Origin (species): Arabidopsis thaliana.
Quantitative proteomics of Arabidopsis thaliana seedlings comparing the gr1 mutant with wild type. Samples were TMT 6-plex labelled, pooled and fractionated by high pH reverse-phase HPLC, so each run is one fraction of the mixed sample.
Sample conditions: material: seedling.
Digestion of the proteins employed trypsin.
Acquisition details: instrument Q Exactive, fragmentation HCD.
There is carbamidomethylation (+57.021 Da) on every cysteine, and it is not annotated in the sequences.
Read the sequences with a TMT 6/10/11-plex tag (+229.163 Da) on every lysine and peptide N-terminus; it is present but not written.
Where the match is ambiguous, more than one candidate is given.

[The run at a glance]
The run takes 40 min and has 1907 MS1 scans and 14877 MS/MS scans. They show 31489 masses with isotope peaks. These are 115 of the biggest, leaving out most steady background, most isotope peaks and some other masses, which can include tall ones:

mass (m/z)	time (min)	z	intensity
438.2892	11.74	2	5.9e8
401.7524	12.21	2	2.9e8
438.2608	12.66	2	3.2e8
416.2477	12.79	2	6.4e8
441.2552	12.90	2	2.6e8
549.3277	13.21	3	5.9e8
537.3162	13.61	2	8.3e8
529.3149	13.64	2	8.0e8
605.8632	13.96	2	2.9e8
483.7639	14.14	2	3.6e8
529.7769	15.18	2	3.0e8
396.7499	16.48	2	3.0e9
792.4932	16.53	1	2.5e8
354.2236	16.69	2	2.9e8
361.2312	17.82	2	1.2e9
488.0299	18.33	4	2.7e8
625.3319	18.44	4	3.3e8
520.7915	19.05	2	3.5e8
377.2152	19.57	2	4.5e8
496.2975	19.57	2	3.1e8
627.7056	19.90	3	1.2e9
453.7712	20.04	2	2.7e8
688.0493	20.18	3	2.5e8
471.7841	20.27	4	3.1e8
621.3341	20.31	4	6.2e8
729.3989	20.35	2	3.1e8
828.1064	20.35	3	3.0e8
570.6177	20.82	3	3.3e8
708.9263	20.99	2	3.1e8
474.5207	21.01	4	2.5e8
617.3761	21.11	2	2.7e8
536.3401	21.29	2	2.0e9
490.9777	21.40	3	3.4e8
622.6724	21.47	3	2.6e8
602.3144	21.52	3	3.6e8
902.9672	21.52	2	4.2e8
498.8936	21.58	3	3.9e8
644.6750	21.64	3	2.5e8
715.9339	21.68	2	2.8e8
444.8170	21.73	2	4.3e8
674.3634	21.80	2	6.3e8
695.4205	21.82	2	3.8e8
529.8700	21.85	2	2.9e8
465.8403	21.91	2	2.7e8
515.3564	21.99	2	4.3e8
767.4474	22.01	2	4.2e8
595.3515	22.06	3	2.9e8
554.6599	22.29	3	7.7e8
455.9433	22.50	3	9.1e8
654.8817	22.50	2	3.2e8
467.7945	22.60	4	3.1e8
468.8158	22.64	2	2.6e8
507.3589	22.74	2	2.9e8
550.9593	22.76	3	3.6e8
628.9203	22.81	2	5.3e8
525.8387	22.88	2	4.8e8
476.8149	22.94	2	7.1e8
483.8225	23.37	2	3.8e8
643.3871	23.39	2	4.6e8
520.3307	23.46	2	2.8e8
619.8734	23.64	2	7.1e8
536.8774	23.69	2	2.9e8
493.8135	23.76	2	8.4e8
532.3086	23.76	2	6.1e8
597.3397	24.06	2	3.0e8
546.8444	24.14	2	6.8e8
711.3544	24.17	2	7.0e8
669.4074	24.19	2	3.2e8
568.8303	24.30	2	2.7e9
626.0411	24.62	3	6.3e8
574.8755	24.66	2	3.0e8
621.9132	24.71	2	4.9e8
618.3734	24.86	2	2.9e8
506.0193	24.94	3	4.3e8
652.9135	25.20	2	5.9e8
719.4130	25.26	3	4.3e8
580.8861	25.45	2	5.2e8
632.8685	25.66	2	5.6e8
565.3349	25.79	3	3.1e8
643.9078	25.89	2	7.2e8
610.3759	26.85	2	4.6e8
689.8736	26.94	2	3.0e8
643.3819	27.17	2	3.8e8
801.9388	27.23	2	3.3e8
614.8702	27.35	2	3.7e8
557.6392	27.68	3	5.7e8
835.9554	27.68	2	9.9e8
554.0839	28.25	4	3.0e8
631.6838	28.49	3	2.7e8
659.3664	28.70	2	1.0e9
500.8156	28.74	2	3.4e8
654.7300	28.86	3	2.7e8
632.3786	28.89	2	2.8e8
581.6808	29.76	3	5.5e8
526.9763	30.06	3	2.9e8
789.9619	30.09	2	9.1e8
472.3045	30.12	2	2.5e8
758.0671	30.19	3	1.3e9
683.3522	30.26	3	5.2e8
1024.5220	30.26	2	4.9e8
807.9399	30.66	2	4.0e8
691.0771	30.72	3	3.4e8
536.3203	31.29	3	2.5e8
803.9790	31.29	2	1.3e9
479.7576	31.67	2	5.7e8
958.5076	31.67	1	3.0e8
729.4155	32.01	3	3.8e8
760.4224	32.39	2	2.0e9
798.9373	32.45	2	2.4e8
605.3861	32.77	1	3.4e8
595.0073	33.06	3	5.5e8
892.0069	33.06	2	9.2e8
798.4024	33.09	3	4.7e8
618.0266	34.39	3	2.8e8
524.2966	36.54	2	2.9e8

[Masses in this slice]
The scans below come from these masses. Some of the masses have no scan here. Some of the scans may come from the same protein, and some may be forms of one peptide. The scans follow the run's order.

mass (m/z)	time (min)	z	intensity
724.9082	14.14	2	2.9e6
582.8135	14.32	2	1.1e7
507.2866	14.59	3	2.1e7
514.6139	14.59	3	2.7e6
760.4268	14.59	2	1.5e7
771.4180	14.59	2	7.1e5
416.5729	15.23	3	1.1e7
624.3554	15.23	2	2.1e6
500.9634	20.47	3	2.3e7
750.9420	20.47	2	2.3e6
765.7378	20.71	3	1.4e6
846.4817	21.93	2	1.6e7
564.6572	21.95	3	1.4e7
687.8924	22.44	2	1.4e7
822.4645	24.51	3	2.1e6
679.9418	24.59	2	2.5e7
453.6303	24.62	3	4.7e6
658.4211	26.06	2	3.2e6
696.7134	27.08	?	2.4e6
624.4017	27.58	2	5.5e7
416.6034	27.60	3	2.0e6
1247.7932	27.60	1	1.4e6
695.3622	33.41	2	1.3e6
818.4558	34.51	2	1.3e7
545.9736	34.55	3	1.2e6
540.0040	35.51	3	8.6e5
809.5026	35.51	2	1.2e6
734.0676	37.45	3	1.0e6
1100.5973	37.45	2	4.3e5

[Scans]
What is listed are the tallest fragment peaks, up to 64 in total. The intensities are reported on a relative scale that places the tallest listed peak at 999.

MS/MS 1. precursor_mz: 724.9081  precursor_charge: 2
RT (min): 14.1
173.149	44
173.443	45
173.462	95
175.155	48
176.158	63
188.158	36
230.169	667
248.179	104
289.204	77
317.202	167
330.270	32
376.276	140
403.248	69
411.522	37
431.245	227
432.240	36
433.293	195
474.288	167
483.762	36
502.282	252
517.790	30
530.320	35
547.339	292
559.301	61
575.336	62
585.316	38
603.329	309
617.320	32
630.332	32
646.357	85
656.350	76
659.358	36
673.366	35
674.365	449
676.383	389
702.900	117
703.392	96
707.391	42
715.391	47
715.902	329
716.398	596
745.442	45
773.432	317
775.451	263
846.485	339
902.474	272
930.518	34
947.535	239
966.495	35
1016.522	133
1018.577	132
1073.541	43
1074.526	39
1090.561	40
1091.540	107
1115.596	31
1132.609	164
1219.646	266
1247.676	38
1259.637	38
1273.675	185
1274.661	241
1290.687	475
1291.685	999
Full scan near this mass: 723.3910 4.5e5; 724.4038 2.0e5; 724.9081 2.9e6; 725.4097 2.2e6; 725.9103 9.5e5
Fragment annotation: 230.169 = tag ion | 289.204 = a1 | 317.202 = b1 | 376.276 = y1 | 403.248 = a2 | 431.245 = b2 | 433.293 = y2 | 474.288 = a3 | 502.282 = b3 | 547.339 = y3 | 575.336 = a4 | 585.316 = b4-H2O | 603.329 = b4 | 656.350 = b5-H2O | 659.358 = y4-NH3 | 674.365 = b5 | 676.383 = y4 | 715.902 = p-H2O^2 | 716.398 = p-NH3^2 | 745.442 = a6 | 773.432 = b6 | 775.451 = y5 | 846.485 = y6 | 902.474 = b7 | 930.518 = y7-NH3 | 947.535 = y7 | 1016.522 = b8 | 1018.577 = y8 | 1073.541 = b9 | 1115.596 = y9-NH3 | 1132.609 = y9
Sequence: SNATAVENGK
Est. probability: 0.99
Protein: ACT domain-containing protein ACR11 (ACR11, Q9FZ47)

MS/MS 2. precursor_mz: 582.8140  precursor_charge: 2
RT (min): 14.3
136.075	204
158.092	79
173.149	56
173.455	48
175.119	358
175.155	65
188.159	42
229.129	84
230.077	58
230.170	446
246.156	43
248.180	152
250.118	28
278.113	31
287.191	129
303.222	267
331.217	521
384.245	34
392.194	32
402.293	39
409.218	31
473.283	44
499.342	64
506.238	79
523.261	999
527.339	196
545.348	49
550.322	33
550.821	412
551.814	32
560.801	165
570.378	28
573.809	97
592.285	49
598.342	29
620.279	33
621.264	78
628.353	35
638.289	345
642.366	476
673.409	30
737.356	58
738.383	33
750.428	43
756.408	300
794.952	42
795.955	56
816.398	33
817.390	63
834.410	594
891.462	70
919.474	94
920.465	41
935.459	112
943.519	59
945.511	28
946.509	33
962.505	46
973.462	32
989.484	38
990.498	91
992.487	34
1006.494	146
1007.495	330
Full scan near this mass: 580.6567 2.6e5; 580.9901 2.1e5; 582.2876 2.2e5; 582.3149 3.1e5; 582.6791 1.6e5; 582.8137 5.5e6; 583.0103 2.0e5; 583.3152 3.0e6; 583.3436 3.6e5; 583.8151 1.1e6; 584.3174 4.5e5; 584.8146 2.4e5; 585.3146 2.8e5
Fragment annotation: 136.075 = imm. Y | 158.092 = y1-NH3 | 175.119 = y1 | 229.129 = y2-NH3 | 230.077 = internal N(+0.98)N | 230.170 = tag ion | 246.156 = y2 | 250.118 = internal NY-CO | 278.113 = internal NY | 303.222 = a1 | 331.217 = b1 | 392.194 = y3-NH3 | 409.218 = y3 | 499.342 = a3 | 506.238 = y4-NH3 | 523.261 = y4 | 527.339 = b3 | 573.809 = p-H2O^2 | 621.264 = y5-NH3 | 638.289 = y5 | 642.366 = b4 | 737.356 = y6 | 756.408 = b5 | 817.390 = y7-NH3 | 834.410 = y7 | 919.474 = b6 | 990.498 = b7
Sequence: TPVN(+0.98)NYAR
Est. probability: 0.99
Protein: Protein SPIRAL1 (SPR1, Q9SJW3)

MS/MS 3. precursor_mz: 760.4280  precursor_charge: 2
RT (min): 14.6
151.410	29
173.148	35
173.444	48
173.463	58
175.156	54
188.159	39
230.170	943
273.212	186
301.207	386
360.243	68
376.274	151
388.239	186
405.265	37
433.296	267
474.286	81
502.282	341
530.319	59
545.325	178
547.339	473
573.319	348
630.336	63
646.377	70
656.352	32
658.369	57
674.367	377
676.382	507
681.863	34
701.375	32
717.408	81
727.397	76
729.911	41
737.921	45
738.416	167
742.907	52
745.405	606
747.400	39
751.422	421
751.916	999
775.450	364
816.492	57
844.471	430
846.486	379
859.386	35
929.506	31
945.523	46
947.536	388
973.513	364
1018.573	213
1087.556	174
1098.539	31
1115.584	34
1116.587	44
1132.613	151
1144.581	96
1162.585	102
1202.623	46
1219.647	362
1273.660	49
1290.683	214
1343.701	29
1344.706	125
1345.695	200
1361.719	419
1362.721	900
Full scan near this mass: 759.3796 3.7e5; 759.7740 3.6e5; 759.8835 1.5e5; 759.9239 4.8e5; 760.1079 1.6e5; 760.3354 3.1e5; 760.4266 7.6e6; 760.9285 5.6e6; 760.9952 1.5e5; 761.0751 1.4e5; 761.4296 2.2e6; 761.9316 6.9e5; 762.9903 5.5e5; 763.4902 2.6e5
Relative to scan 1, this peptide measures about 71.04 Da heavier. Recurring here: that scan's y2, y3, y4, y5, y6, y7, y8 and y9. Moved by the same mass: scan 1's b1 to 388.239 (b2 here), b2 to 502.282 (b3 here), b3 to 573.319 (b4 here), b4 to 674.367 (b5 here), b5 to 745.405 (b6 here).
Fragment annotation: 230.170 = tag ion | 273.212 = a1 | 301.207 = b1 | 360.243 = a2 | 376.274 = y1 | 388.239 = b2 | 433.296 = y2 | 474.286 = a3 | 502.282 = b3 | 545.325 = a4 | 547.339 = y3 | 573.319 = b4 | 656.352 = b5-H2O | 658.369 = y4-H2O | 674.367 = b5 | 676.382 = y4 | 717.408 = a6 | 727.397 = b6-H2O | 745.405 = b6 | 751.422 = p-H2O^2 | 751.916 = p-NH3^2 | 775.450 = y5 | 844.471 = b7 | 846.486 = y6 | 945.523 = a8 | 947.536 = y7 | 973.513 = b8 | 1018.573 = y8 | 1087.556 = b9 | 1115.584 = y9-NH3 | 1116.587 = a10 | 1132.613 = y9 | 1144.581 = b10 | 1202.623 = y10-NH3 | 1219.647 = y10
Sequence: ASNATAVENGK
Est. probability: 0.99
Protein: ACT domain-containing protein ACR11 (ACR11, Q9FZ47)

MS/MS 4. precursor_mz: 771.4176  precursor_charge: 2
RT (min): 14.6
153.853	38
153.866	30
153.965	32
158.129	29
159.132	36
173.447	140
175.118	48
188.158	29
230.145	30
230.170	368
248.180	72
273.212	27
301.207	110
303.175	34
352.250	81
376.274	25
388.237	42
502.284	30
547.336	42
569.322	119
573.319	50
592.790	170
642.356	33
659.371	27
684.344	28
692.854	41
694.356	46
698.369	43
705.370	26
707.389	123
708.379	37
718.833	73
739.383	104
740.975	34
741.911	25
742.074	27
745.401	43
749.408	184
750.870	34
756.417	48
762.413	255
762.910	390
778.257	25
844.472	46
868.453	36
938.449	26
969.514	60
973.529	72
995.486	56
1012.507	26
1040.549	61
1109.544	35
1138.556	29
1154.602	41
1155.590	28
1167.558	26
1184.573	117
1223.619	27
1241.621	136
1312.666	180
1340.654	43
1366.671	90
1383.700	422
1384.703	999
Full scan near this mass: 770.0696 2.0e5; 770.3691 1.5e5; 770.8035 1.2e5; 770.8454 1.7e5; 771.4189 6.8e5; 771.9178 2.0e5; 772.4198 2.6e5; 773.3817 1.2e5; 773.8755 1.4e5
Compared with scan 3, the neutral mass is about 21.98 Da heavier. Recurring here: that scan's b1, b2, b3, b4, b6, b7, y1 and y3. Shifted by that mass: scan 3's b8 to 995.486, b9 to 1109.544, y4 to 698.369, y6 to 868.453, y7 to 969.514.
Fragment annotation: 230.170 = tag ion | 273.212 = a1 | 301.207 = b1 | 376.274 = y1 | 388.237 = b2 | 502.284 = b3 | 547.336 = y3 | 573.319 = b4 | 698.369 = y4 | 745.401 = b6 | 762.413 = p-H2O^2 | 762.910 = p-NH3^2 | 844.472 = b7 | 868.453 = y6 | 969.514 = y7 | 995.486 = b8 | 1040.549 = y8 | 1109.544 = b9 | 1154.602 = y9 | 1223.619 = y10-H2O | 1241.621 = y10
Sequence: ASNATAVENGK, carrying a sodium ion in place of a proton (+21.982 Da) at an undetermined site
Est. probability: 0.90
Protein: ACT domain-containing protein ACR11 (ACR11, Q9FZ47)

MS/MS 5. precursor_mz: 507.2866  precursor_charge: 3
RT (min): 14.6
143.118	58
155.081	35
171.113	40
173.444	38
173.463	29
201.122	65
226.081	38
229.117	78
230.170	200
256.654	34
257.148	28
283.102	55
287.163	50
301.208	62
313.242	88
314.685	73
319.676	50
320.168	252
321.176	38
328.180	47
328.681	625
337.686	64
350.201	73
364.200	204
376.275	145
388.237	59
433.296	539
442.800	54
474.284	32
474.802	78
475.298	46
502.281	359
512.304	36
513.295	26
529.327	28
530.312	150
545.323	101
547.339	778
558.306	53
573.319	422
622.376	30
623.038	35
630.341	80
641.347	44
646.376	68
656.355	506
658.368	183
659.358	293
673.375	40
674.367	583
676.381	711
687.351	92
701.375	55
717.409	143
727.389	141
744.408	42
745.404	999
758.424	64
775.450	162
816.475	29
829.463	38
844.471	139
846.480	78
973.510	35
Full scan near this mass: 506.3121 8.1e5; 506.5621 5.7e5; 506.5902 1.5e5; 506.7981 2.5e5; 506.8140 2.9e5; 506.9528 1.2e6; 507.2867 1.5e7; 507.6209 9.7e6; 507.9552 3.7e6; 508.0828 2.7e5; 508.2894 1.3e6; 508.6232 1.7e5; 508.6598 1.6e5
The same neutral mass as scan 3, in a different charge state and at about the same time. Shared peaks include that scan's b7, b8, y1, y2, y3, y4, y5 and y6.
Fragment annotation: 143.118 = internal AV-CO | 171.113 = internal AV | 201.122 = internal VE-CO | 229.117 = internal VE | 230.170 = tag ion | 301.208 = b1 | 376.275 = y1 | 388.237 = b2 | 433.296 = y2 | 474.284 = a3 | 502.281 = b3 | 529.327 = y3-H2O | 530.312 = y3-NH3 | 545.323 = a4 | 547.339 = y3 | 573.319 = b4 | 646.376 = a5 | 656.355 = b5-H2O | 658.368 = y4-H2O | 659.358 = y4-NH3 | 674.367 = b5 | 676.381 = y4 | 717.409 = a6 | 727.389 = b6-H2O | 745.404 = b6 | 758.424 = y5-NH3 | 775.450 = y5 | 816.475 = a7 | 829.463 = y6-NH3 | 844.471 = b7 | 846.480 = y6 | 973.510 = b8
Sequence: ASNATAVENGK
Est. probability: 0.99
Protein: ACT domain-containing protein ACR11 (ACR11, Q9FZ47)

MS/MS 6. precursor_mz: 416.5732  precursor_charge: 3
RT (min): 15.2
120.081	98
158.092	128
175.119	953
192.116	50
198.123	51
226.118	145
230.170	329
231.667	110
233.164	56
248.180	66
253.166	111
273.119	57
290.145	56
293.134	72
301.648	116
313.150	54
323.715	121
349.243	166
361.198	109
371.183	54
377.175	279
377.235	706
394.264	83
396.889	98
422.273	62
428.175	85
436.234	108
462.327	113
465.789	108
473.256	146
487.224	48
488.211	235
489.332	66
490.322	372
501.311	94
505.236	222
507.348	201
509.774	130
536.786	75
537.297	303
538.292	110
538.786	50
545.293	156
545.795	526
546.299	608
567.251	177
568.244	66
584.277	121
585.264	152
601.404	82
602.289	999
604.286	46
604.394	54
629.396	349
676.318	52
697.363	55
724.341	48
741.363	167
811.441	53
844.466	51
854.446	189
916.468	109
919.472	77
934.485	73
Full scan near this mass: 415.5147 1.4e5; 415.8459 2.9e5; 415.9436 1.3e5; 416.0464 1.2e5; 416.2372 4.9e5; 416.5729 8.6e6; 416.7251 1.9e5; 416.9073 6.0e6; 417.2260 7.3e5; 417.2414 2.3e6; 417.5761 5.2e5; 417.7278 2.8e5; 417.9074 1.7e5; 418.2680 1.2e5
Fragment annotation: 120.081 = imm. F | 158.092 = y1-NH3 | 175.119 = y1 | 198.123 = internal PQ-CO | 226.118 = internal PQ | 230.170 = tag ion | 273.119 = y2-NH3 | 290.145 = y2 | 293.134 = y5-NH3^2 | 301.648 = y5^2 | 313.150 = internal PQS | 323.715 = b3^2 | 349.243 = a1 | 371.183 = y6-NH3^2 | 377.175 = y3 | 377.235 = b1 | 428.175 = internal PQSD | 436.234 = y7^2 | 462.327 = a2 | 487.224 = y4-H2O | 488.211 = y4-NH3 | 490.322 = b2 | 505.236 = y4 | 537.297 = b7^2 | 584.277 = y5-H2O | 585.264 = y5-NH3 | 602.289 = y5 | 629.396 = b3-NH3 | 741.363 = y6-NH3 | 854.446 = y7-NH3
Sequence: FIRPQSDR
Est. probability: 0.99
Protein: Large ribosomal subunit protein eL32y (RPL32B, Q9FHG2) (or a close relative)

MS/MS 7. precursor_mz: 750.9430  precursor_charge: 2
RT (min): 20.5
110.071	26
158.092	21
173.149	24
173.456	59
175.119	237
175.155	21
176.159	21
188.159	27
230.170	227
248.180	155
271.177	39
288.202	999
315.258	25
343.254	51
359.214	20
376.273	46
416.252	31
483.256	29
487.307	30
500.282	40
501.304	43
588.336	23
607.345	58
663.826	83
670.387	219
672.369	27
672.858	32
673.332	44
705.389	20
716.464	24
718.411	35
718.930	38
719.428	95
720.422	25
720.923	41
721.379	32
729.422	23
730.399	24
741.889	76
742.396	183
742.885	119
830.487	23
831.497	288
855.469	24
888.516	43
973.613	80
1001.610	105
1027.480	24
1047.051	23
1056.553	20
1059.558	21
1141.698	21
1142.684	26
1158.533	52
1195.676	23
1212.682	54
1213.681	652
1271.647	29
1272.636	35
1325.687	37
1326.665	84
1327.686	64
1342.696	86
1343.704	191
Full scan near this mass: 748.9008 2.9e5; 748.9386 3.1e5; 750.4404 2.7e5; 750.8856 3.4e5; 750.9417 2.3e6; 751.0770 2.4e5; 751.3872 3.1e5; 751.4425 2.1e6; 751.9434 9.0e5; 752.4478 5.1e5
Fragment annotation: 158.092 = y1-NH3 | 175.119 = y1 | 230.170 = tag ion | 271.177 = y2-NH3 | 288.202 = y2 | 359.214 = b1 | 483.256 = y4-NH3 | 500.282 = y4 | 501.304 = b5^2 | 607.345 = b7^2 | 670.387 = y6 | 716.464 = b2 | 831.497 = b3 | 888.516 = b4 | 973.613 = a5 | 1001.610 = b5 | 1195.676 = b7-H2O | 1213.681 = b7
Sequence: EKDGIPDLR
Est. probability: 0.99
Protein: hypothetical protein (AT9943_LOCUS14067, A0A7G2ESL0)

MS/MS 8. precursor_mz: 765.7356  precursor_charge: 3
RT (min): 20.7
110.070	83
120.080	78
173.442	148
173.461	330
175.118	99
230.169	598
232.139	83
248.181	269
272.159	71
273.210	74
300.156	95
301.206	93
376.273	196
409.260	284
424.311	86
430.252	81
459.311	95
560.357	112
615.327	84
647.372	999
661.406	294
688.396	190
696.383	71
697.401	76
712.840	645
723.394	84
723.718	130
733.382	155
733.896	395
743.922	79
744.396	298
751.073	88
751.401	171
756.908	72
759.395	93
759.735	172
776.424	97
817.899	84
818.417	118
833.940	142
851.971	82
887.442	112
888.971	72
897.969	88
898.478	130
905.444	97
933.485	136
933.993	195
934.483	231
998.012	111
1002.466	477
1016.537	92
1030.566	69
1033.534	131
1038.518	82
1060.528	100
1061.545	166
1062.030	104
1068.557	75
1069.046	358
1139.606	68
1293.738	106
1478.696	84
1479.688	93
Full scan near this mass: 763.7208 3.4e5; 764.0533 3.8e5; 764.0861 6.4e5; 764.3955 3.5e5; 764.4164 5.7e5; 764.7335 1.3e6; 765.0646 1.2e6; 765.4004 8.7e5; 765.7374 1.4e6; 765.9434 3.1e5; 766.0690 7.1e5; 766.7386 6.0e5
Fragment annotation: 120.080 = imm. F | 230.169 = tag ion | 273.210 = a1 | 301.206 = b1 | 376.273 = y1 | 409.260 = y5^2 | 430.252 = b2 | 459.311 = y2-H2O | 615.327 = b4 | 647.372 = y9^2 | 661.406 = y4 | 696.383 = y10-NH3^2 | 733.382 = y11^2 | 759.735 = p-H2O^3 | 817.899 = b13^2 | 887.442 = b7 | 933.485 = y15^2 | 933.993 = y15^2+i | 998.012 = y16^2 | 1002.466 = b8 | 1293.738 = y9 | 1478.696 = b12 | 1479.688 = b12+i
Sequence: AEGQNTGN(+0.98)FLTDRPSTK
Est. probability: 0.95
Protein: Protein SPIRAL1 (SPR1, Q9SJW3) (or a close relative)

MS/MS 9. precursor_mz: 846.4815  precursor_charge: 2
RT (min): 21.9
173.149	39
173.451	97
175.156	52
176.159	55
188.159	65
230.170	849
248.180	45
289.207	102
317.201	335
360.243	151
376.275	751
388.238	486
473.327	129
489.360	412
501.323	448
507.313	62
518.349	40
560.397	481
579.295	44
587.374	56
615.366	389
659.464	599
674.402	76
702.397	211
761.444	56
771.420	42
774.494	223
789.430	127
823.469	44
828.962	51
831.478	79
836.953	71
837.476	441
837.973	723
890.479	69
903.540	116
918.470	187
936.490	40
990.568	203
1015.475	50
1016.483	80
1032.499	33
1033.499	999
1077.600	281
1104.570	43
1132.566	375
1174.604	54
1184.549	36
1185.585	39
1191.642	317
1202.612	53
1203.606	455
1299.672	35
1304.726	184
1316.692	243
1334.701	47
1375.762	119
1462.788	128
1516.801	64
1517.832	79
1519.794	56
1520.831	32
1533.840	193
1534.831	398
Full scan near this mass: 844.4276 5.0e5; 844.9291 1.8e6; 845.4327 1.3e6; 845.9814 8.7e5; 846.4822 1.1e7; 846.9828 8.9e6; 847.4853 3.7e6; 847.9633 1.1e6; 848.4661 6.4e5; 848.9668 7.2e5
Fragment annotation: 230.170 = tag ion | 289.207 = a1 | 317.201 = b1 | 360.243 = a2 | 376.275 = y1 | 388.238 = b2 | 473.327 = a3 | 489.360 = y2 | 501.323 = b3 | 560.397 = y3 | 587.374 = a4 | 615.366 = b4 | 659.464 = y4 | 674.402 = a5 | 702.397 = b5 | 771.420 = b6-H2O | 774.494 = y5 | 789.430 = b6 | 837.476 = p-H2O^2 | 837.973 = p-NH3^2 | 890.479 = a7 | 903.540 = y6 | 918.470 = b7 | 990.568 = y7 | 1033.499 = b8 | 1077.600 = y8 | 1104.570 = a9 | 1132.566 = b9 | 1174.604 = y9-NH3 | 1185.585 = b10-H2O | 1191.642 = y9 | 1203.606 = b10 | 1299.672 = b11-NH3 | 1304.726 = y10 | 1316.692 = b11 | 1375.762 = y11
Sequence: SALNSSEDVALK
Est. probability: 0.99
Protein: hypothetical protein (AT9943_LOCUS14067, A0A7G2ESL0)

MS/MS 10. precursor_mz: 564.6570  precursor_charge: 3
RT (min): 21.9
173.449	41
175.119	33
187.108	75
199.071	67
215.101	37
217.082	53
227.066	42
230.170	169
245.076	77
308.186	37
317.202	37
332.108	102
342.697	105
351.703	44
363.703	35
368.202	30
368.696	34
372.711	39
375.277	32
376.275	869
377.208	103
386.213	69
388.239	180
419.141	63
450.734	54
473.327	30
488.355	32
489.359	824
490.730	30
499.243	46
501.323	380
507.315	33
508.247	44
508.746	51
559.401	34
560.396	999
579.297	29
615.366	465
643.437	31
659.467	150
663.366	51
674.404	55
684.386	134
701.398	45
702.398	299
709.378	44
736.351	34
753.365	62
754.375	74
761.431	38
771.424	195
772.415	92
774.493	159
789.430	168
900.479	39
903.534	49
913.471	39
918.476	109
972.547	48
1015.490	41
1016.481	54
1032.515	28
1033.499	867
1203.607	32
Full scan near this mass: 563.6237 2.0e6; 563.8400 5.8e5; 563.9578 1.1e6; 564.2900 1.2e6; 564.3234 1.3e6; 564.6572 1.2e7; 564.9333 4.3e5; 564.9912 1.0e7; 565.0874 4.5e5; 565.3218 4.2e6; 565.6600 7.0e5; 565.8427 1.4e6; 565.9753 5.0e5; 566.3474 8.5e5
Same neutral mass as scan 9, in a different charge state and at about the same time. Recurring here: that scan's b8, b10, y1, y2, y3, y4, y5 and y6.
Fragment annotation: 187.108 = internal DV-CO | 199.071 = internal SE-H2O | 215.101 = internal DV | 217.082 = internal SE | 227.066 = internal ED-H2O | 230.170 = tag ion | 245.076 = internal ED | 317.202 = b1 | 332.108 = internal SED | 376.275 = y1 | 388.239 = b2 | 419.141 = internal SSED | 473.327 = a3 | 489.359 = y2 | 501.323 = b3 | 560.396 = y3 | 615.366 = b4 | 659.467 = y4 | 674.404 = a5 | 684.386 = b5-H2O | 702.398 = b5 | 761.431 = a6 | 771.424 = b6-H2O | 774.493 = y5 | 789.430 = b6 | 903.534 = y6 | 918.476 = b7 | 972.547 = y7-H2O | 1015.490 = b8-H2O | 1016.481 = b8-NH3 | 1033.499 = b8 | 1203.607 = b10
Sequence: SALNSSEDVALK
Est. probability: 0.99
Protein: hypothetical protein (AT9943_LOCUS14067, A0A7G2ESL0)

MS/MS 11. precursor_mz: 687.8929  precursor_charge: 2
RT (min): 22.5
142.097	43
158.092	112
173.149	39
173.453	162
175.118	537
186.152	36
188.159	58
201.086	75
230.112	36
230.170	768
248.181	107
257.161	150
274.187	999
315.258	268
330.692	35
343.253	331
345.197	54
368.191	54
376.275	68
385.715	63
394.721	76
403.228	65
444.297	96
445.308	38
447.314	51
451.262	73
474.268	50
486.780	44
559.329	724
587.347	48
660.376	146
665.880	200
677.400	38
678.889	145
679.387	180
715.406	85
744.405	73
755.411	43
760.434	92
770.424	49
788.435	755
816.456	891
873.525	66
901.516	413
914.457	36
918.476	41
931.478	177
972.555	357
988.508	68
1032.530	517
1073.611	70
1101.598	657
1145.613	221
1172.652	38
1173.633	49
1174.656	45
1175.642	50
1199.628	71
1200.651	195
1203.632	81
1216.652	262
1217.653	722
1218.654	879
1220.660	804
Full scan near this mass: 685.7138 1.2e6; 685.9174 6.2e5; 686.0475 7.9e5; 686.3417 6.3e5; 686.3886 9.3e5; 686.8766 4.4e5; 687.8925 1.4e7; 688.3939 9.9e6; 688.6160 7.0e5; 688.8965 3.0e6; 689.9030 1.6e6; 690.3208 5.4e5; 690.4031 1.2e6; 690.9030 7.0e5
Fragment annotation: 158.092 = y1-NH3 | 175.118 = y1 | 201.086 = internal AE | 230.112 = internal TQ | 230.170 = tag ion | 257.161 = y2-NH3 | 274.187 = y2 | 315.258 = a1 | 343.253 = b1 | 403.228 = y3 | 444.297 = b2 | 474.268 = y4 | 559.329 = b3 | 587.347 = y5 | 660.376 = b4 | 678.889 = p-H2O^2 | 679.387 = p-H2O^2+i | 715.406 = y6 | 760.434 = a5 | 770.424 = b5-H2O | 788.435 = b5 | 816.456 = y7 | 873.525 = a6 | 901.516 = b6 | 914.457 = y8-NH3 | 931.478 = y8 | 972.555 = b7 | 1032.530 = y9 | 1101.598 = b8 | 1200.651 = b9
Sequence: LTDTQLAEVR
Est. probability: 0.99
Protein: ATP synthase subunit delta, chloroplastic (ATPD, Q9SSS9)

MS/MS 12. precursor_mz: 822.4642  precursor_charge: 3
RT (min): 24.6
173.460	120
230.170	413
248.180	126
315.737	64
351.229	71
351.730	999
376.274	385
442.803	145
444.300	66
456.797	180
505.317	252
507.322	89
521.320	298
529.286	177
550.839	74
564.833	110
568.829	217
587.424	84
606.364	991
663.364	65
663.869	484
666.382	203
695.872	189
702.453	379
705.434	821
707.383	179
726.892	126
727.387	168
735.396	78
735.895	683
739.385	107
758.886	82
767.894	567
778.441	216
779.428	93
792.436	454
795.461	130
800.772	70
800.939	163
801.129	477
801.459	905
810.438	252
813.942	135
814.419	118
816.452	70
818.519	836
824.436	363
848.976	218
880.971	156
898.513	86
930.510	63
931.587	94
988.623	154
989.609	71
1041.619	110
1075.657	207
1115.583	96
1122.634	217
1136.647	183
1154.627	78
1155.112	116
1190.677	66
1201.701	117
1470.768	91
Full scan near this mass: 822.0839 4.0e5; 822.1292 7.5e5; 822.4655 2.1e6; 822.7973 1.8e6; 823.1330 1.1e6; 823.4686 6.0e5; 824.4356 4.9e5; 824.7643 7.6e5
Fragment annotation: 230.170 = tag ion | 351.730 = b2^2 | 376.274 = y1 | 456.797 = b4^2 | 505.317 = y2 | 521.320 = b5^2 | 564.833 = b6^2 | 587.424 = b1 | 606.364 = y3 | 695.872 = b8^2 | 702.453 = b2 | 705.434 = y4 | 739.385 = b9^2 | 758.886 = b10-H2O^2 | 767.894 = b10^2 | 801.129 = p-CH4SO^3 | 801.459 = p-CH4SO^3+i | 816.452 = p-H2O^3 | 818.519 = y5 | 824.436 = b11^2 | 880.971 = b12^2 | 930.510 = b13^2 | 931.587 = y6 | 988.623 = y7 | 1041.619 = b5 | 1075.657 = y8 | 1190.677 = y9
Sequence: KDPLESM(+15.99)DSGILVTEK
Est. probability: 0.99
Protein: Magnesium-chelatase subunit ChlI-2, chloroplastic (CHLI2, Q5XF33)

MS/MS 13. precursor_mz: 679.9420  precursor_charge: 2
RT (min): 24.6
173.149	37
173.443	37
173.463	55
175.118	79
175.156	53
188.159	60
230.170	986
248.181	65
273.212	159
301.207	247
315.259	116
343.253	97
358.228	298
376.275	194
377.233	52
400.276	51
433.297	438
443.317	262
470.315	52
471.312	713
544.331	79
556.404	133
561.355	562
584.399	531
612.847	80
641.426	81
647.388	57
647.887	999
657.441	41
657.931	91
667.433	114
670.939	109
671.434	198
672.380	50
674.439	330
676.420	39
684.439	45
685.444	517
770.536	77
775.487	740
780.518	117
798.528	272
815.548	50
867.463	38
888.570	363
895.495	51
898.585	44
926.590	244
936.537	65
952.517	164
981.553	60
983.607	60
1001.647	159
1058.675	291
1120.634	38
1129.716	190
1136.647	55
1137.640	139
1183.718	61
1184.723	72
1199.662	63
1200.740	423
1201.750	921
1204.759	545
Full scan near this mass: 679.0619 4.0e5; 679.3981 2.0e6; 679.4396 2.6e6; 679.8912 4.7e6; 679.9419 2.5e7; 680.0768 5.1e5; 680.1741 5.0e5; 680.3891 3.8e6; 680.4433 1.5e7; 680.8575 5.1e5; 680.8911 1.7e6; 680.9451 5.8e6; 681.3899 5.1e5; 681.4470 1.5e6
Fragment annotation: 230.170 = tag ion | 273.212 = a1 | 301.207 = b1 | 358.228 = b2 | 376.275 = y1 | 433.297 = y2 | 443.317 = a3 | 471.312 = b3 | 544.331 = y3-NH3 | 556.404 = a4 | 561.355 = y3 | 584.399 = b4 | 667.433 = b5-H2O | 670.939 = p-H2O^2 | 671.434 = p-NH3^2 | 674.439 = y4 | 685.444 = b5 | 770.536 = a6 | 775.487 = y5 | 780.518 = b6-H2O | 798.528 = b6 | 888.570 = y6 | 898.585 = a7 | 926.590 = b7 | 983.607 = b8 | 1001.647 = y7 | 1058.675 = y8
Sequence: AGLITIQGK
Est. probability: 0.99
Protein: Rhodanese-like domain-containing protein 9, chloroplastic (STR9, O48529)

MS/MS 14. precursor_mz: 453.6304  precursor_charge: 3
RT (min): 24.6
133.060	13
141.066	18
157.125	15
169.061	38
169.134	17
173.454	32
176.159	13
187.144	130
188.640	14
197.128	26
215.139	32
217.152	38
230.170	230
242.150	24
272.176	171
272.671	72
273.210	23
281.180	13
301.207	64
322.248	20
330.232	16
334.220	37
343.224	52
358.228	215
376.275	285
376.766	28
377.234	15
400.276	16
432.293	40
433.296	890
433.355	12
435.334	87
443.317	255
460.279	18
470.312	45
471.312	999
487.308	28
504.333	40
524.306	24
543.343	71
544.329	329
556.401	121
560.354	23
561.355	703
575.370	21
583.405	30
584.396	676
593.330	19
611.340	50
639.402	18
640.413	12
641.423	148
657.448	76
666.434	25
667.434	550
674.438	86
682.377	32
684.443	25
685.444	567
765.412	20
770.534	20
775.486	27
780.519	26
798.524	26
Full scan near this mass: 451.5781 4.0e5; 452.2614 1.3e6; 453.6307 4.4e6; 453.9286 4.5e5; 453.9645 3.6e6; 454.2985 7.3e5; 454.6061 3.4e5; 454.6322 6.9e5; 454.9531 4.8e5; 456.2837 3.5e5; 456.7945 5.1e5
Same neutral mass as scan 13, at another charge and at about the same time. The peaks in common include scan 13's b4, b5, b6, y1, y2, y3, y4 and y5.
Fragment annotation: 187.144 = internal IT-CO | 188.640 = y1^2 | 197.128 = internal IT-H2O | 215.139 = internal IT | 217.152 = y2^2 | 230.170 = tag ion | 242.150 = internal IQ | 272.671 = y3-NH3^2 | 273.210 = a1 | 281.180 = y3^2 | 301.207 = b1 | 330.232 = a2 | 358.228 = b2 | 376.275 = y1 | 433.296 = y2 | 443.317 = a3 | 471.312 = b3 | 543.343 = y3-H2O | 544.329 = y3-NH3 | 556.401 = a4 | 561.355 = y3 | 584.396 = b4 | 657.448 = a5 | 667.434 = b5-H2O | 674.438 = y4 | 685.444 = b5 | 770.534 = a6 | 775.486 = y5 | 780.519 = b6-H2O | 798.524 = b6
Sequence: AGLITIQGK
Est. probability: 0.99
Protein: Rhodanese-like domain-containing protein 9, chloroplastic (STR9, O48529)

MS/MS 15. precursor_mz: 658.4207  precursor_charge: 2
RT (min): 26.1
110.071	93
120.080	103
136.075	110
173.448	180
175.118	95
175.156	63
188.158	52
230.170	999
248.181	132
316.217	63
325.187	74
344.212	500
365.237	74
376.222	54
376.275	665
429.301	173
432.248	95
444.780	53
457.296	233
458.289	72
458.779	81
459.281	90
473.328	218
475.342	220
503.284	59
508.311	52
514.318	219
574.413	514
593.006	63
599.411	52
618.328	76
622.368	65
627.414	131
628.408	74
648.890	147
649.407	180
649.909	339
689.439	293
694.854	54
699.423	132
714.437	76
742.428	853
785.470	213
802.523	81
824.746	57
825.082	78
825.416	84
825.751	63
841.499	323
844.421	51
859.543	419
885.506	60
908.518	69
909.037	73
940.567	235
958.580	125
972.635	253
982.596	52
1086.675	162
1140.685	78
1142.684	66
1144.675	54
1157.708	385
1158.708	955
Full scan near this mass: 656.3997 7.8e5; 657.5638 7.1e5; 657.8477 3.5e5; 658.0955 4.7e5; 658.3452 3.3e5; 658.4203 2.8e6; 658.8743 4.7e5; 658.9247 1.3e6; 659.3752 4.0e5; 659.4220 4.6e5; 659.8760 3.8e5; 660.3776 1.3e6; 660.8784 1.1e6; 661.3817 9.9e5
Fragment annotation: 230.170 = tag ion | 316.217 = a1 | 344.212 = b1 | 376.275 = y1 | 429.301 = a2 | 457.296 = b2 | 475.342 = y2 | 514.318 = b3 | 574.413 = y3 | 649.909 = p-NH3^2 | 689.439 = y4 | 714.437 = a5 | 742.428 = b5 | 802.523 = y5 | 841.499 = b6 | 859.543 = y6 | 940.567 = b7 | 972.635 = y7
Sequence: NLGLN(+0.98)VVK
Est. probability: 0.99
Protein: ACT domain-containing protein ACR11 (ACR11, Q9FZ47)

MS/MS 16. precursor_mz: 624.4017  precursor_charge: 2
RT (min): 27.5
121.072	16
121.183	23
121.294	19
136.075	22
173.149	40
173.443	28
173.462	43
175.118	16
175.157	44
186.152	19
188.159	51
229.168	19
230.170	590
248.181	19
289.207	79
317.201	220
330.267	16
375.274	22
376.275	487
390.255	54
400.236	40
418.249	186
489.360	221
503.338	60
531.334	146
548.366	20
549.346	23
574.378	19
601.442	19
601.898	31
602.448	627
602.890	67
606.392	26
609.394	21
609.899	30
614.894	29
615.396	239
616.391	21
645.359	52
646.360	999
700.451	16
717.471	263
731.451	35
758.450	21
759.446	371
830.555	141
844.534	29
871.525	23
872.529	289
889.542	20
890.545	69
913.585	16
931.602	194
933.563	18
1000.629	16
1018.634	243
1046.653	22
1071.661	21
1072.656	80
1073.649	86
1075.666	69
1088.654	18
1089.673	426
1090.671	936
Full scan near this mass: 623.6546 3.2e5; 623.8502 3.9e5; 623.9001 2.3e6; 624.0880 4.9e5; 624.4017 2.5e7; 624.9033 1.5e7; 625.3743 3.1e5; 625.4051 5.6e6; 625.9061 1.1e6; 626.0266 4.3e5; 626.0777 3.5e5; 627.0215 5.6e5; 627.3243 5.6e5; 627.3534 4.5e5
Fragment annotation: 230.170 = tag ion | 289.207 = a1 | 317.201 = b1 | 376.275 = y1 | 390.255 = a2 | 400.236 = b2-H2O | 418.249 = b2 | 489.360 = y2 | 503.338 = a3 | 531.334 = b3 | 602.448 = y3 | 615.396 = p-H2O^2 | 646.360 = b4 | 700.451 = y4-NH3 | 717.471 = y4 | 731.451 = a5 | 759.446 = b5 | 830.555 = y5 | 844.534 = a6 | 872.529 = b6 | 913.585 = y6-H2O | 931.602 = y6
Sequence: STLDLLK
Est. probability: 0.99
Protein: hypothetical protein (AT9943_LOCUS14067, A0A7G2ESL0)

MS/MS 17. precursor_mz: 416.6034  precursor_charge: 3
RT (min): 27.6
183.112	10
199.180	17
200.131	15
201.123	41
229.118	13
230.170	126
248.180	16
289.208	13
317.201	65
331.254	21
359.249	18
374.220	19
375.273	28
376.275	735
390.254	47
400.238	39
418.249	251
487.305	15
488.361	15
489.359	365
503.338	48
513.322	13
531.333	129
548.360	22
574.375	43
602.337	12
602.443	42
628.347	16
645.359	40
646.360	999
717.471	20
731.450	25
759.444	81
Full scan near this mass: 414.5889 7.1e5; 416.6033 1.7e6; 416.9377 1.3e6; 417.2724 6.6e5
Same neutral mass as scan 16, in a different charge state and at about the same time. Shared peaks include that scan's b2, b3, b4, b5, y1, y2, y3 and y4.
Fragment annotation: 201.123 = internal LD-CO | 229.118 = internal LD | 230.170 = tag ion | 289.208 = a1 | 317.201 = b1 | 359.249 = y1-NH3 | 376.275 = y1 | 390.254 = a2 | 400.238 = b2-H2O | 418.249 = b2 | 489.359 = y2 | 503.338 = a3 | 513.322 = b3-H2O | 531.333 = b3 | 602.443 = y3 | 628.347 = b4-H2O | 646.360 = b4 | 717.471 = y4 | 731.450 = a5 | 759.444 = b5
Sequence: STLDLLK
Est. probability: 0.99
Protein: hypothetical protein (AT9943_LOCUS14067, A0A7G2ESL0)

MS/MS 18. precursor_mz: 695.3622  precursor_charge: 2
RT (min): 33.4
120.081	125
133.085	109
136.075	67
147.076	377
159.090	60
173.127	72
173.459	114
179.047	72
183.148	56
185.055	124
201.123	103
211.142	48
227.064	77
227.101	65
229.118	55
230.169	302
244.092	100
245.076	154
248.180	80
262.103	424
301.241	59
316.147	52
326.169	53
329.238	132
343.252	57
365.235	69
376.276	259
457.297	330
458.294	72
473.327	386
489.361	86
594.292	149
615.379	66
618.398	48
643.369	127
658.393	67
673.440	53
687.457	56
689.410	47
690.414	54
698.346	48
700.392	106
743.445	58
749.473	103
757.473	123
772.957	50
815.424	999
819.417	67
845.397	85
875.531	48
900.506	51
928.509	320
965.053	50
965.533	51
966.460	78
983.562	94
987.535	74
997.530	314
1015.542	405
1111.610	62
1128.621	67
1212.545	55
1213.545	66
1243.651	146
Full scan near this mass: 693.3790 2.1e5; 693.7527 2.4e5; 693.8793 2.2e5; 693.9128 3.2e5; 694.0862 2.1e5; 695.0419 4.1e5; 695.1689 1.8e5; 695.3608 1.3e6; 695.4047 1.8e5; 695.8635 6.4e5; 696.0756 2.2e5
Fragment annotation: 147.076 = y1 | 159.090 = imm. W | 173.127 = internal LS-CO | 201.123 = internal LS | 229.118 = internal DL | 230.169 = tag ion | 244.092 = y2-H2O | 245.076 = y2-NH3 | 262.103 = y2 | 301.241 = a1 | 316.147 = internal DLS | 329.238 = b1 | 457.297 = b2 | 615.379 = a3 | 643.369 = b3 | 700.392 = b4 | 815.424 = b5 | 928.509 = b6 | 997.530 = b7-H2O | 1015.542 = b7 | 1128.621 = b8 | 1243.651 = b9
Sequence: VQWGDLSLDQ
Est. probability: 0.99
Protein: Glucose-6-phosphate 1-dehydrogenase 3, chloroplastic (G6PD3, Q8L743)

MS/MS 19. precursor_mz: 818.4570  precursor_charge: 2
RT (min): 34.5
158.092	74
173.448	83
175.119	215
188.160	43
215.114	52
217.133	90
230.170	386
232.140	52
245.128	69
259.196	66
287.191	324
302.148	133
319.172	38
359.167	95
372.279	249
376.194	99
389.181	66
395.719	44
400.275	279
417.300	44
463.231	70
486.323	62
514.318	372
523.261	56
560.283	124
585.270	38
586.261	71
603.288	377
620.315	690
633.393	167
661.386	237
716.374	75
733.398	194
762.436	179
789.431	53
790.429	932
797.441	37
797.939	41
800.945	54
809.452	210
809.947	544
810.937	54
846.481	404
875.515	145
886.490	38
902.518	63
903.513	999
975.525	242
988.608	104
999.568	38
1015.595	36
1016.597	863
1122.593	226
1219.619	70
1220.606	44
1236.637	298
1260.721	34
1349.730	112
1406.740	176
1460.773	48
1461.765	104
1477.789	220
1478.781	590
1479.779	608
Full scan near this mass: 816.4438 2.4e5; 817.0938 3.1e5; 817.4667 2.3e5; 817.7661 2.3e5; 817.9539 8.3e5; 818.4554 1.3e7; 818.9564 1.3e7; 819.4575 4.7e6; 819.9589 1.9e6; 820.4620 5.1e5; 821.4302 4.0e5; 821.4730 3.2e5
Fragment annotation: 158.092 = y1-NH3 | 175.119 = y1 | 215.114 = y2-NH3 | 217.133 = internal PF-CO | 230.170 = tag ion | 232.140 = y2 | 245.128 = internal PF | 259.196 = a1 | 287.191 = b1 | 302.148 = y3-NH3 | 319.172 = y3 | 359.167 = y4-NH3 | 372.279 = a2 | 376.194 = y4 | 389.181 = internal PFGS | 400.275 = b2 | 486.323 = a3 | 514.318 = b3 | 523.261 = y5 | 603.288 = y6-NH3 | 620.315 = y6 | 633.393 = a4 | 661.386 = b4 | 716.374 = y7-NH3 | 733.398 = y7 | 762.436 = a5 | 790.429 = b5 | 809.452 = p-H2O^2 | 809.947 = p-NH3^2 | 846.481 = y8 | 875.515 = a6 | 886.490 = b6-NH3 | 903.513 = b6 | 975.525 = y9 | 988.608 = a7 | 999.568 = b7-NH3 | 1016.597 = b7 | 1122.593 = y10 | 1219.619 = y11-NH3 | 1236.637 = y11 | 1260.721 = b9 | 1349.730 = y12
Sequence: GLNFELLPFGSGR
Est. probability: 0.99
Protein: Cytochrome P450 71B7 (CYP71B7, Q96514) (or a close relative)

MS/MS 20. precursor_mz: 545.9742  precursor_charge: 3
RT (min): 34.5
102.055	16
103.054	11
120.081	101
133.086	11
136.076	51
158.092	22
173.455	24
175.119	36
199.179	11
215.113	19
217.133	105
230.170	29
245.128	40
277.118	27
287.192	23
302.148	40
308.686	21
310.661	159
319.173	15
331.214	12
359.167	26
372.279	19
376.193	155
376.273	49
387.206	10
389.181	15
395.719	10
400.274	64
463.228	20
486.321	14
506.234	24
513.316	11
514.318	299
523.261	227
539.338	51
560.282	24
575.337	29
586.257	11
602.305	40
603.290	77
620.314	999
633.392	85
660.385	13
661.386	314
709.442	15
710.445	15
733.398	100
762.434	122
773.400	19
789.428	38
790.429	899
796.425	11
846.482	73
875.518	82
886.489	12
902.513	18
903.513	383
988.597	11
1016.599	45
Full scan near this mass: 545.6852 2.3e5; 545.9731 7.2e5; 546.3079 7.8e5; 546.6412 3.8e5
The same neutral mass as scan 19, at another charge and at about the same time. Recurring here: that scan's b7, y1, y3, y4, y5, y6, y7 and y8.
Fragment annotation: 102.055 = imm. E | 120.081 = imm. F | 158.092 = y1-NH3 | 175.119 = y1 | 215.113 = y2-NH3 | 217.133 = internal PF-CO | 230.170 = tag ion | 245.128 = internal PF | 277.118 = internal FE | 287.192 = b1 | 302.148 = y3-NH3 | 310.661 = y6^2 | 319.173 = y3 | 359.167 = y4-NH3 | 372.279 = a2 | 376.193 = y4 | 389.181 = internal PFGS | 400.274 = b2 | 486.321 = a3 | 506.234 = y5-NH3 | 514.318 = b3 | 523.261 = y5 | 602.305 = y6-H2O | 603.290 = y6-NH3 | 620.314 = y6 | 633.392 = a4 | 661.386 = b4 | 733.398 = y7 | 762.434 = a5 | 773.400 = b5-NH3 | 790.429 = b5 | 846.482 = y8 | 875.518 = a6 | 886.489 = b6-NH3 | 903.513 = b6 | 988.597 = a7 | 1016.599 = b7
Sequence: GLNFELLPFGSGR
Est. probability: 0.99
Protein: Cytochrome P450 71B7 (CYP71B7, Q96514) (or a close relative)

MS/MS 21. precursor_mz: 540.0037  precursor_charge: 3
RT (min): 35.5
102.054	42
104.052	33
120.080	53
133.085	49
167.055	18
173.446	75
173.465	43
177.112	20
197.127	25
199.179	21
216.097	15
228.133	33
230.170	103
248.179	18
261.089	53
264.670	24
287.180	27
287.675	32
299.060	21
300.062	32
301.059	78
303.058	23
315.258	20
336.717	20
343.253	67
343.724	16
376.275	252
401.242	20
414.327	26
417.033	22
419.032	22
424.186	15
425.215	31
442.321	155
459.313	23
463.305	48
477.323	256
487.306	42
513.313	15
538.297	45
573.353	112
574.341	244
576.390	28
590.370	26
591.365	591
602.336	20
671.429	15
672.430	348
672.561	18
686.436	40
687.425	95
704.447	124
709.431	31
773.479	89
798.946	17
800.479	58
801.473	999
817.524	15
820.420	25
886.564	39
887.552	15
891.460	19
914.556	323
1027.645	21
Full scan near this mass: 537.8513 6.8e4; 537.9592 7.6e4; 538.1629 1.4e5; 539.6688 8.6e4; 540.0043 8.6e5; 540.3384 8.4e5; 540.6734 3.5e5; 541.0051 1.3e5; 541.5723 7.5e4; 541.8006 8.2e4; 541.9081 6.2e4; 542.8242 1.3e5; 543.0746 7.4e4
Fragment annotation: 102.054 = imm. E | 104.052 = imm. M | 216.097 = internal NT | 228.133 = internal LN | 230.170 = tag ion | 261.089 = internal ME | 287.180 = y3-H2O^2 | 287.675 = y3-NH3^2 | 315.258 = a1 | 343.253 = b1 | 343.724 = y4-H2O^2 | 376.275 = y1 | 414.327 = a2 | 442.321 = b2 | 459.313 = y2-H2O | 477.323 = y2 | 573.353 = y3-H2O | 574.341 = y3-NH3 | 591.365 = y3 | 672.430 = b4 | 686.436 = y4-H2O | 687.425 = y4-NH3 | 704.447 = y4 | 773.479 = a5 | 801.473 = b5 | 886.564 = a6 | 914.556 = b6 | 1027.645 = b7
Sequence: LVVMELLNTK
Est. probability: 0.99
Protein: Cytochrome P450 71B7 (CYP71B7, Q96514)

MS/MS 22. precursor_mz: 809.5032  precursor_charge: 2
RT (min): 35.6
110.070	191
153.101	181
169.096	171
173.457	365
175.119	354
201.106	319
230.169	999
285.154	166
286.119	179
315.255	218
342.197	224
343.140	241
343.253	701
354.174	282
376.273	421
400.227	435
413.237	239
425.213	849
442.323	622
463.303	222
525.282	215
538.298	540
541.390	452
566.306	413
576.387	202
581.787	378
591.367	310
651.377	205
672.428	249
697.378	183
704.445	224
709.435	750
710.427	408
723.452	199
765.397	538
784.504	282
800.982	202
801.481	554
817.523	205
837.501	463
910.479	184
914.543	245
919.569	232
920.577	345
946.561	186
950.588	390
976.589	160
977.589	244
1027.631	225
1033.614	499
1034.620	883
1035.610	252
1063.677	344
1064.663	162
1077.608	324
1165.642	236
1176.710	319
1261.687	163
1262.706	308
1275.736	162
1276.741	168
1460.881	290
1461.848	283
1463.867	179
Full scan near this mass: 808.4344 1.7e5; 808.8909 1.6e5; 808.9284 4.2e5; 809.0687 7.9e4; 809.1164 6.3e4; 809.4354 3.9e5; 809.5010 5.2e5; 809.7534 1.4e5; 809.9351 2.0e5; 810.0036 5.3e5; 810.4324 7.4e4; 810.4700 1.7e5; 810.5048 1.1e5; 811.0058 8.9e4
The same neutral mass as scan 21, in a different charge state and at about the same time. Recurring here: that scan's b2, b4, b5, b6, b7, y1, y3 and y4.
Fragment annotation: 230.169 = tag ion | 315.255 = a1 | 343.253 = b1 | 376.273 = y1 | 442.323 = b2 | 541.390 = b3 | 591.367 = y3 | 672.428 = b4 | 704.445 = y4 | 800.982 = p-NH3^2 | 801.481 = b5 | 817.523 = y5 | 914.543 = b6 | 946.561 = y6 | 1027.631 = b7 | 1077.608 = y7 | 1275.736 = y9 | 1276.741 = y9+i
Sequence: LVVMELLNTK
Est. probability: 0.99
Protein: Cytochrome P450 71B7 (CYP71B7, Q96514)

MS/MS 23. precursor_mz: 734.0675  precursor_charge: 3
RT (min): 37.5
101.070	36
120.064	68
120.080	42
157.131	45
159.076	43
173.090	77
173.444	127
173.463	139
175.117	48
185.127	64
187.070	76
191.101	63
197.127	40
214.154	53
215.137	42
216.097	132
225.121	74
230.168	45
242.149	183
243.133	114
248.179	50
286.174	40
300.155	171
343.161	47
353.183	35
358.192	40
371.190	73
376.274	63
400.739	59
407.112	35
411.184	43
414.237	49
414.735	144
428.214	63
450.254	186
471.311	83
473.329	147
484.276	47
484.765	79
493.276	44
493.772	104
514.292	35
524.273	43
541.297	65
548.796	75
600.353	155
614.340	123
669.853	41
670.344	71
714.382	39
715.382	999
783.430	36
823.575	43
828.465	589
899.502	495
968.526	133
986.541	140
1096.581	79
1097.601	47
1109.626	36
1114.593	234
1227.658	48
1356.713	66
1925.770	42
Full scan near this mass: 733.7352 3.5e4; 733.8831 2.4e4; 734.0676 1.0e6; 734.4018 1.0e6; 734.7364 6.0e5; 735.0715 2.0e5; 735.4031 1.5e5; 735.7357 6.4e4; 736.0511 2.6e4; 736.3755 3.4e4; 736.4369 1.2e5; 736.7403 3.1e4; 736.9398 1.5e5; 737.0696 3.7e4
Fragment annotation: 101.070 = imm. Q | 120.064 = y1 | 157.131 = internal IA-CO | 159.076 = internal AS | 173.090 = y2-H2O | 185.127 = internal IA | 187.070 = internal GE | 191.101 = y2 | 214.154 = internal QL-CO | 215.137 = internal LE-CO | 216.097 = internal SQ | 225.121 = internal LE-H2O | 230.168 = tag ion | 242.149 = internal QL | 243.133 = internal LE | 286.174 = y3-H2O | 300.155 = internal DIA | 353.183 = internal QLE-H2O | 371.190 = internal QLE | 414.237 = y4-H2O | 428.214 = internal GEIQ | 471.311 = b2 | 484.276 = internal QLEL | 600.353 = b3 | 715.382 = b4 | 828.465 = b5 | 899.502 = b6 | 968.526 = b7-H2O | 986.541 = b7 | 1096.581 = b8-H2O | 1114.593 = b8 | 1227.658 = b9 | 1356.713 = b10
Sequence: QLEDIASQLELGEIQLAT
Est. probability: 0.99
Protein: ATP synthase subunit delta, chloroplastic (ATPD, Q9SSS9)

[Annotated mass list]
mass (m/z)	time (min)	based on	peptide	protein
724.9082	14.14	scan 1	SNATAVENGK	ACR11
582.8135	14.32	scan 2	TPVN(+0.98)NYAR	SPR1
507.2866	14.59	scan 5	ASNATAVENGK	ACR11
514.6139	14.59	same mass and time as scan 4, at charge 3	ASNATAVENGK plus a sodium ion in place of a proton (+21.982 Da), site not determined	ACR11
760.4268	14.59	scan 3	ASNATAVENGK	ACR11
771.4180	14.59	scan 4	ASNATAVENGK and a sodium ion in place of a proton (+21.982 Da), position not fixed by the fragments	ACR11
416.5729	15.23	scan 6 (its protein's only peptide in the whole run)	FIRPQSDR	RPL32B (or a close relative) (rests on one peptide)
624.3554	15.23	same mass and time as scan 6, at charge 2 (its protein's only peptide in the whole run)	FIRPQSDR	RPL32B (or a close relative) (rests on one peptide)
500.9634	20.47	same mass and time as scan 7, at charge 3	EKDGIPDLR	hypothetical protein (A0A7G2ESL0)
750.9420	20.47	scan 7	EKDGIPDLR	hypothetical protein (A0A7G2ESL0)
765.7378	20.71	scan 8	AEGQNTGN(+0.98)FLTDRPSTK	SPR1 (or a close relative)
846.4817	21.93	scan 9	SALNSSEDVALK	hypothetical protein (A0A7G2ESL0)
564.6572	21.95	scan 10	SALNSSEDVALK	hypothetical protein (A0A7G2ESL0)
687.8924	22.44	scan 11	LTDTQLAEVR	ATPD
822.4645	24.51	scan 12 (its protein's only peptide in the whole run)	KDPLESM(+15.99)DSGILVTEK	CHLI2 (rests on one peptide)
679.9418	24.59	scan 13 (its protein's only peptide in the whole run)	AGLITIQGK	STR9 (rests on one peptide)
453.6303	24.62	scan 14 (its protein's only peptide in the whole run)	AGLITIQGK	STR9 (rests on one peptide)
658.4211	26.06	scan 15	NLGLN(+0.98)VVK	ACR11
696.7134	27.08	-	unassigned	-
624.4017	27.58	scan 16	STLDLLK	hypothetical protein (A0A7G2ESL0)
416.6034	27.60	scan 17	STLDLLK	hypothetical protein (A0A7G2ESL0)
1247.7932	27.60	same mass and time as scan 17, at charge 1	STLDLLK	hypothetical protein (A0A7G2ESL0)
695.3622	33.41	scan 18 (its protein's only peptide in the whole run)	VQWGDLSLDQ	G6PD3 (rests on one peptide)
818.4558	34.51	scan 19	GLNFELLPFGSGR	CYP71B7 (or a close relative)
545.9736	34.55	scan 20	GLNFELLPFGSGR	CYP71B7 (or a close relative)
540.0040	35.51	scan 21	LVVMELLNTK	CYP71B7
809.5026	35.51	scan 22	LVVMELLNTK	CYP71B7
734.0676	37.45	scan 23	QLEDIASQLELGEIQLAT	ATPD
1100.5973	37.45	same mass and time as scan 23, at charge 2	QLEDIASQLELGEIQLAT	ATPD

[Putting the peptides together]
- Scans 1, 3, 4, 5 and 15: 3 peptides of ACT domain-containing protein ACR11 (ACR11, Q9FZ47). These scans cover residues 60-70 and 119-126 of its 290 residues.
- Scans 2 and 8: 2 peptides of Protein SPIRAL1 (SPR1, Q9SJW3). These scans cover residues 76-100 of its 119 residues. 1 of the peptides could also come from a close relative.
- Scans 7, 9, 10, 16 and 17: 3 peptides of hypothetical protein (AT9943_LOCUS14067, A0A7G2ESL0). These scans cover residues 294-305, 369-375 and 392-400 of its 717 residues.
- Scans 11 and 23: 2 peptides of ATP synthase subunit delta, chloroplastic (ATPD, Q9SSS9). These scans cover residues 149-158 and 217-234 of its 234 residues.
- Scans 19, 20, 21 and 22: 2 peptides of Cytochrome P450 71B7 (CYP71B7, Q96514). These scans cover residues 130-139 and 431-443 of its 504 residues. 1 of the peptides could also come from a close relative.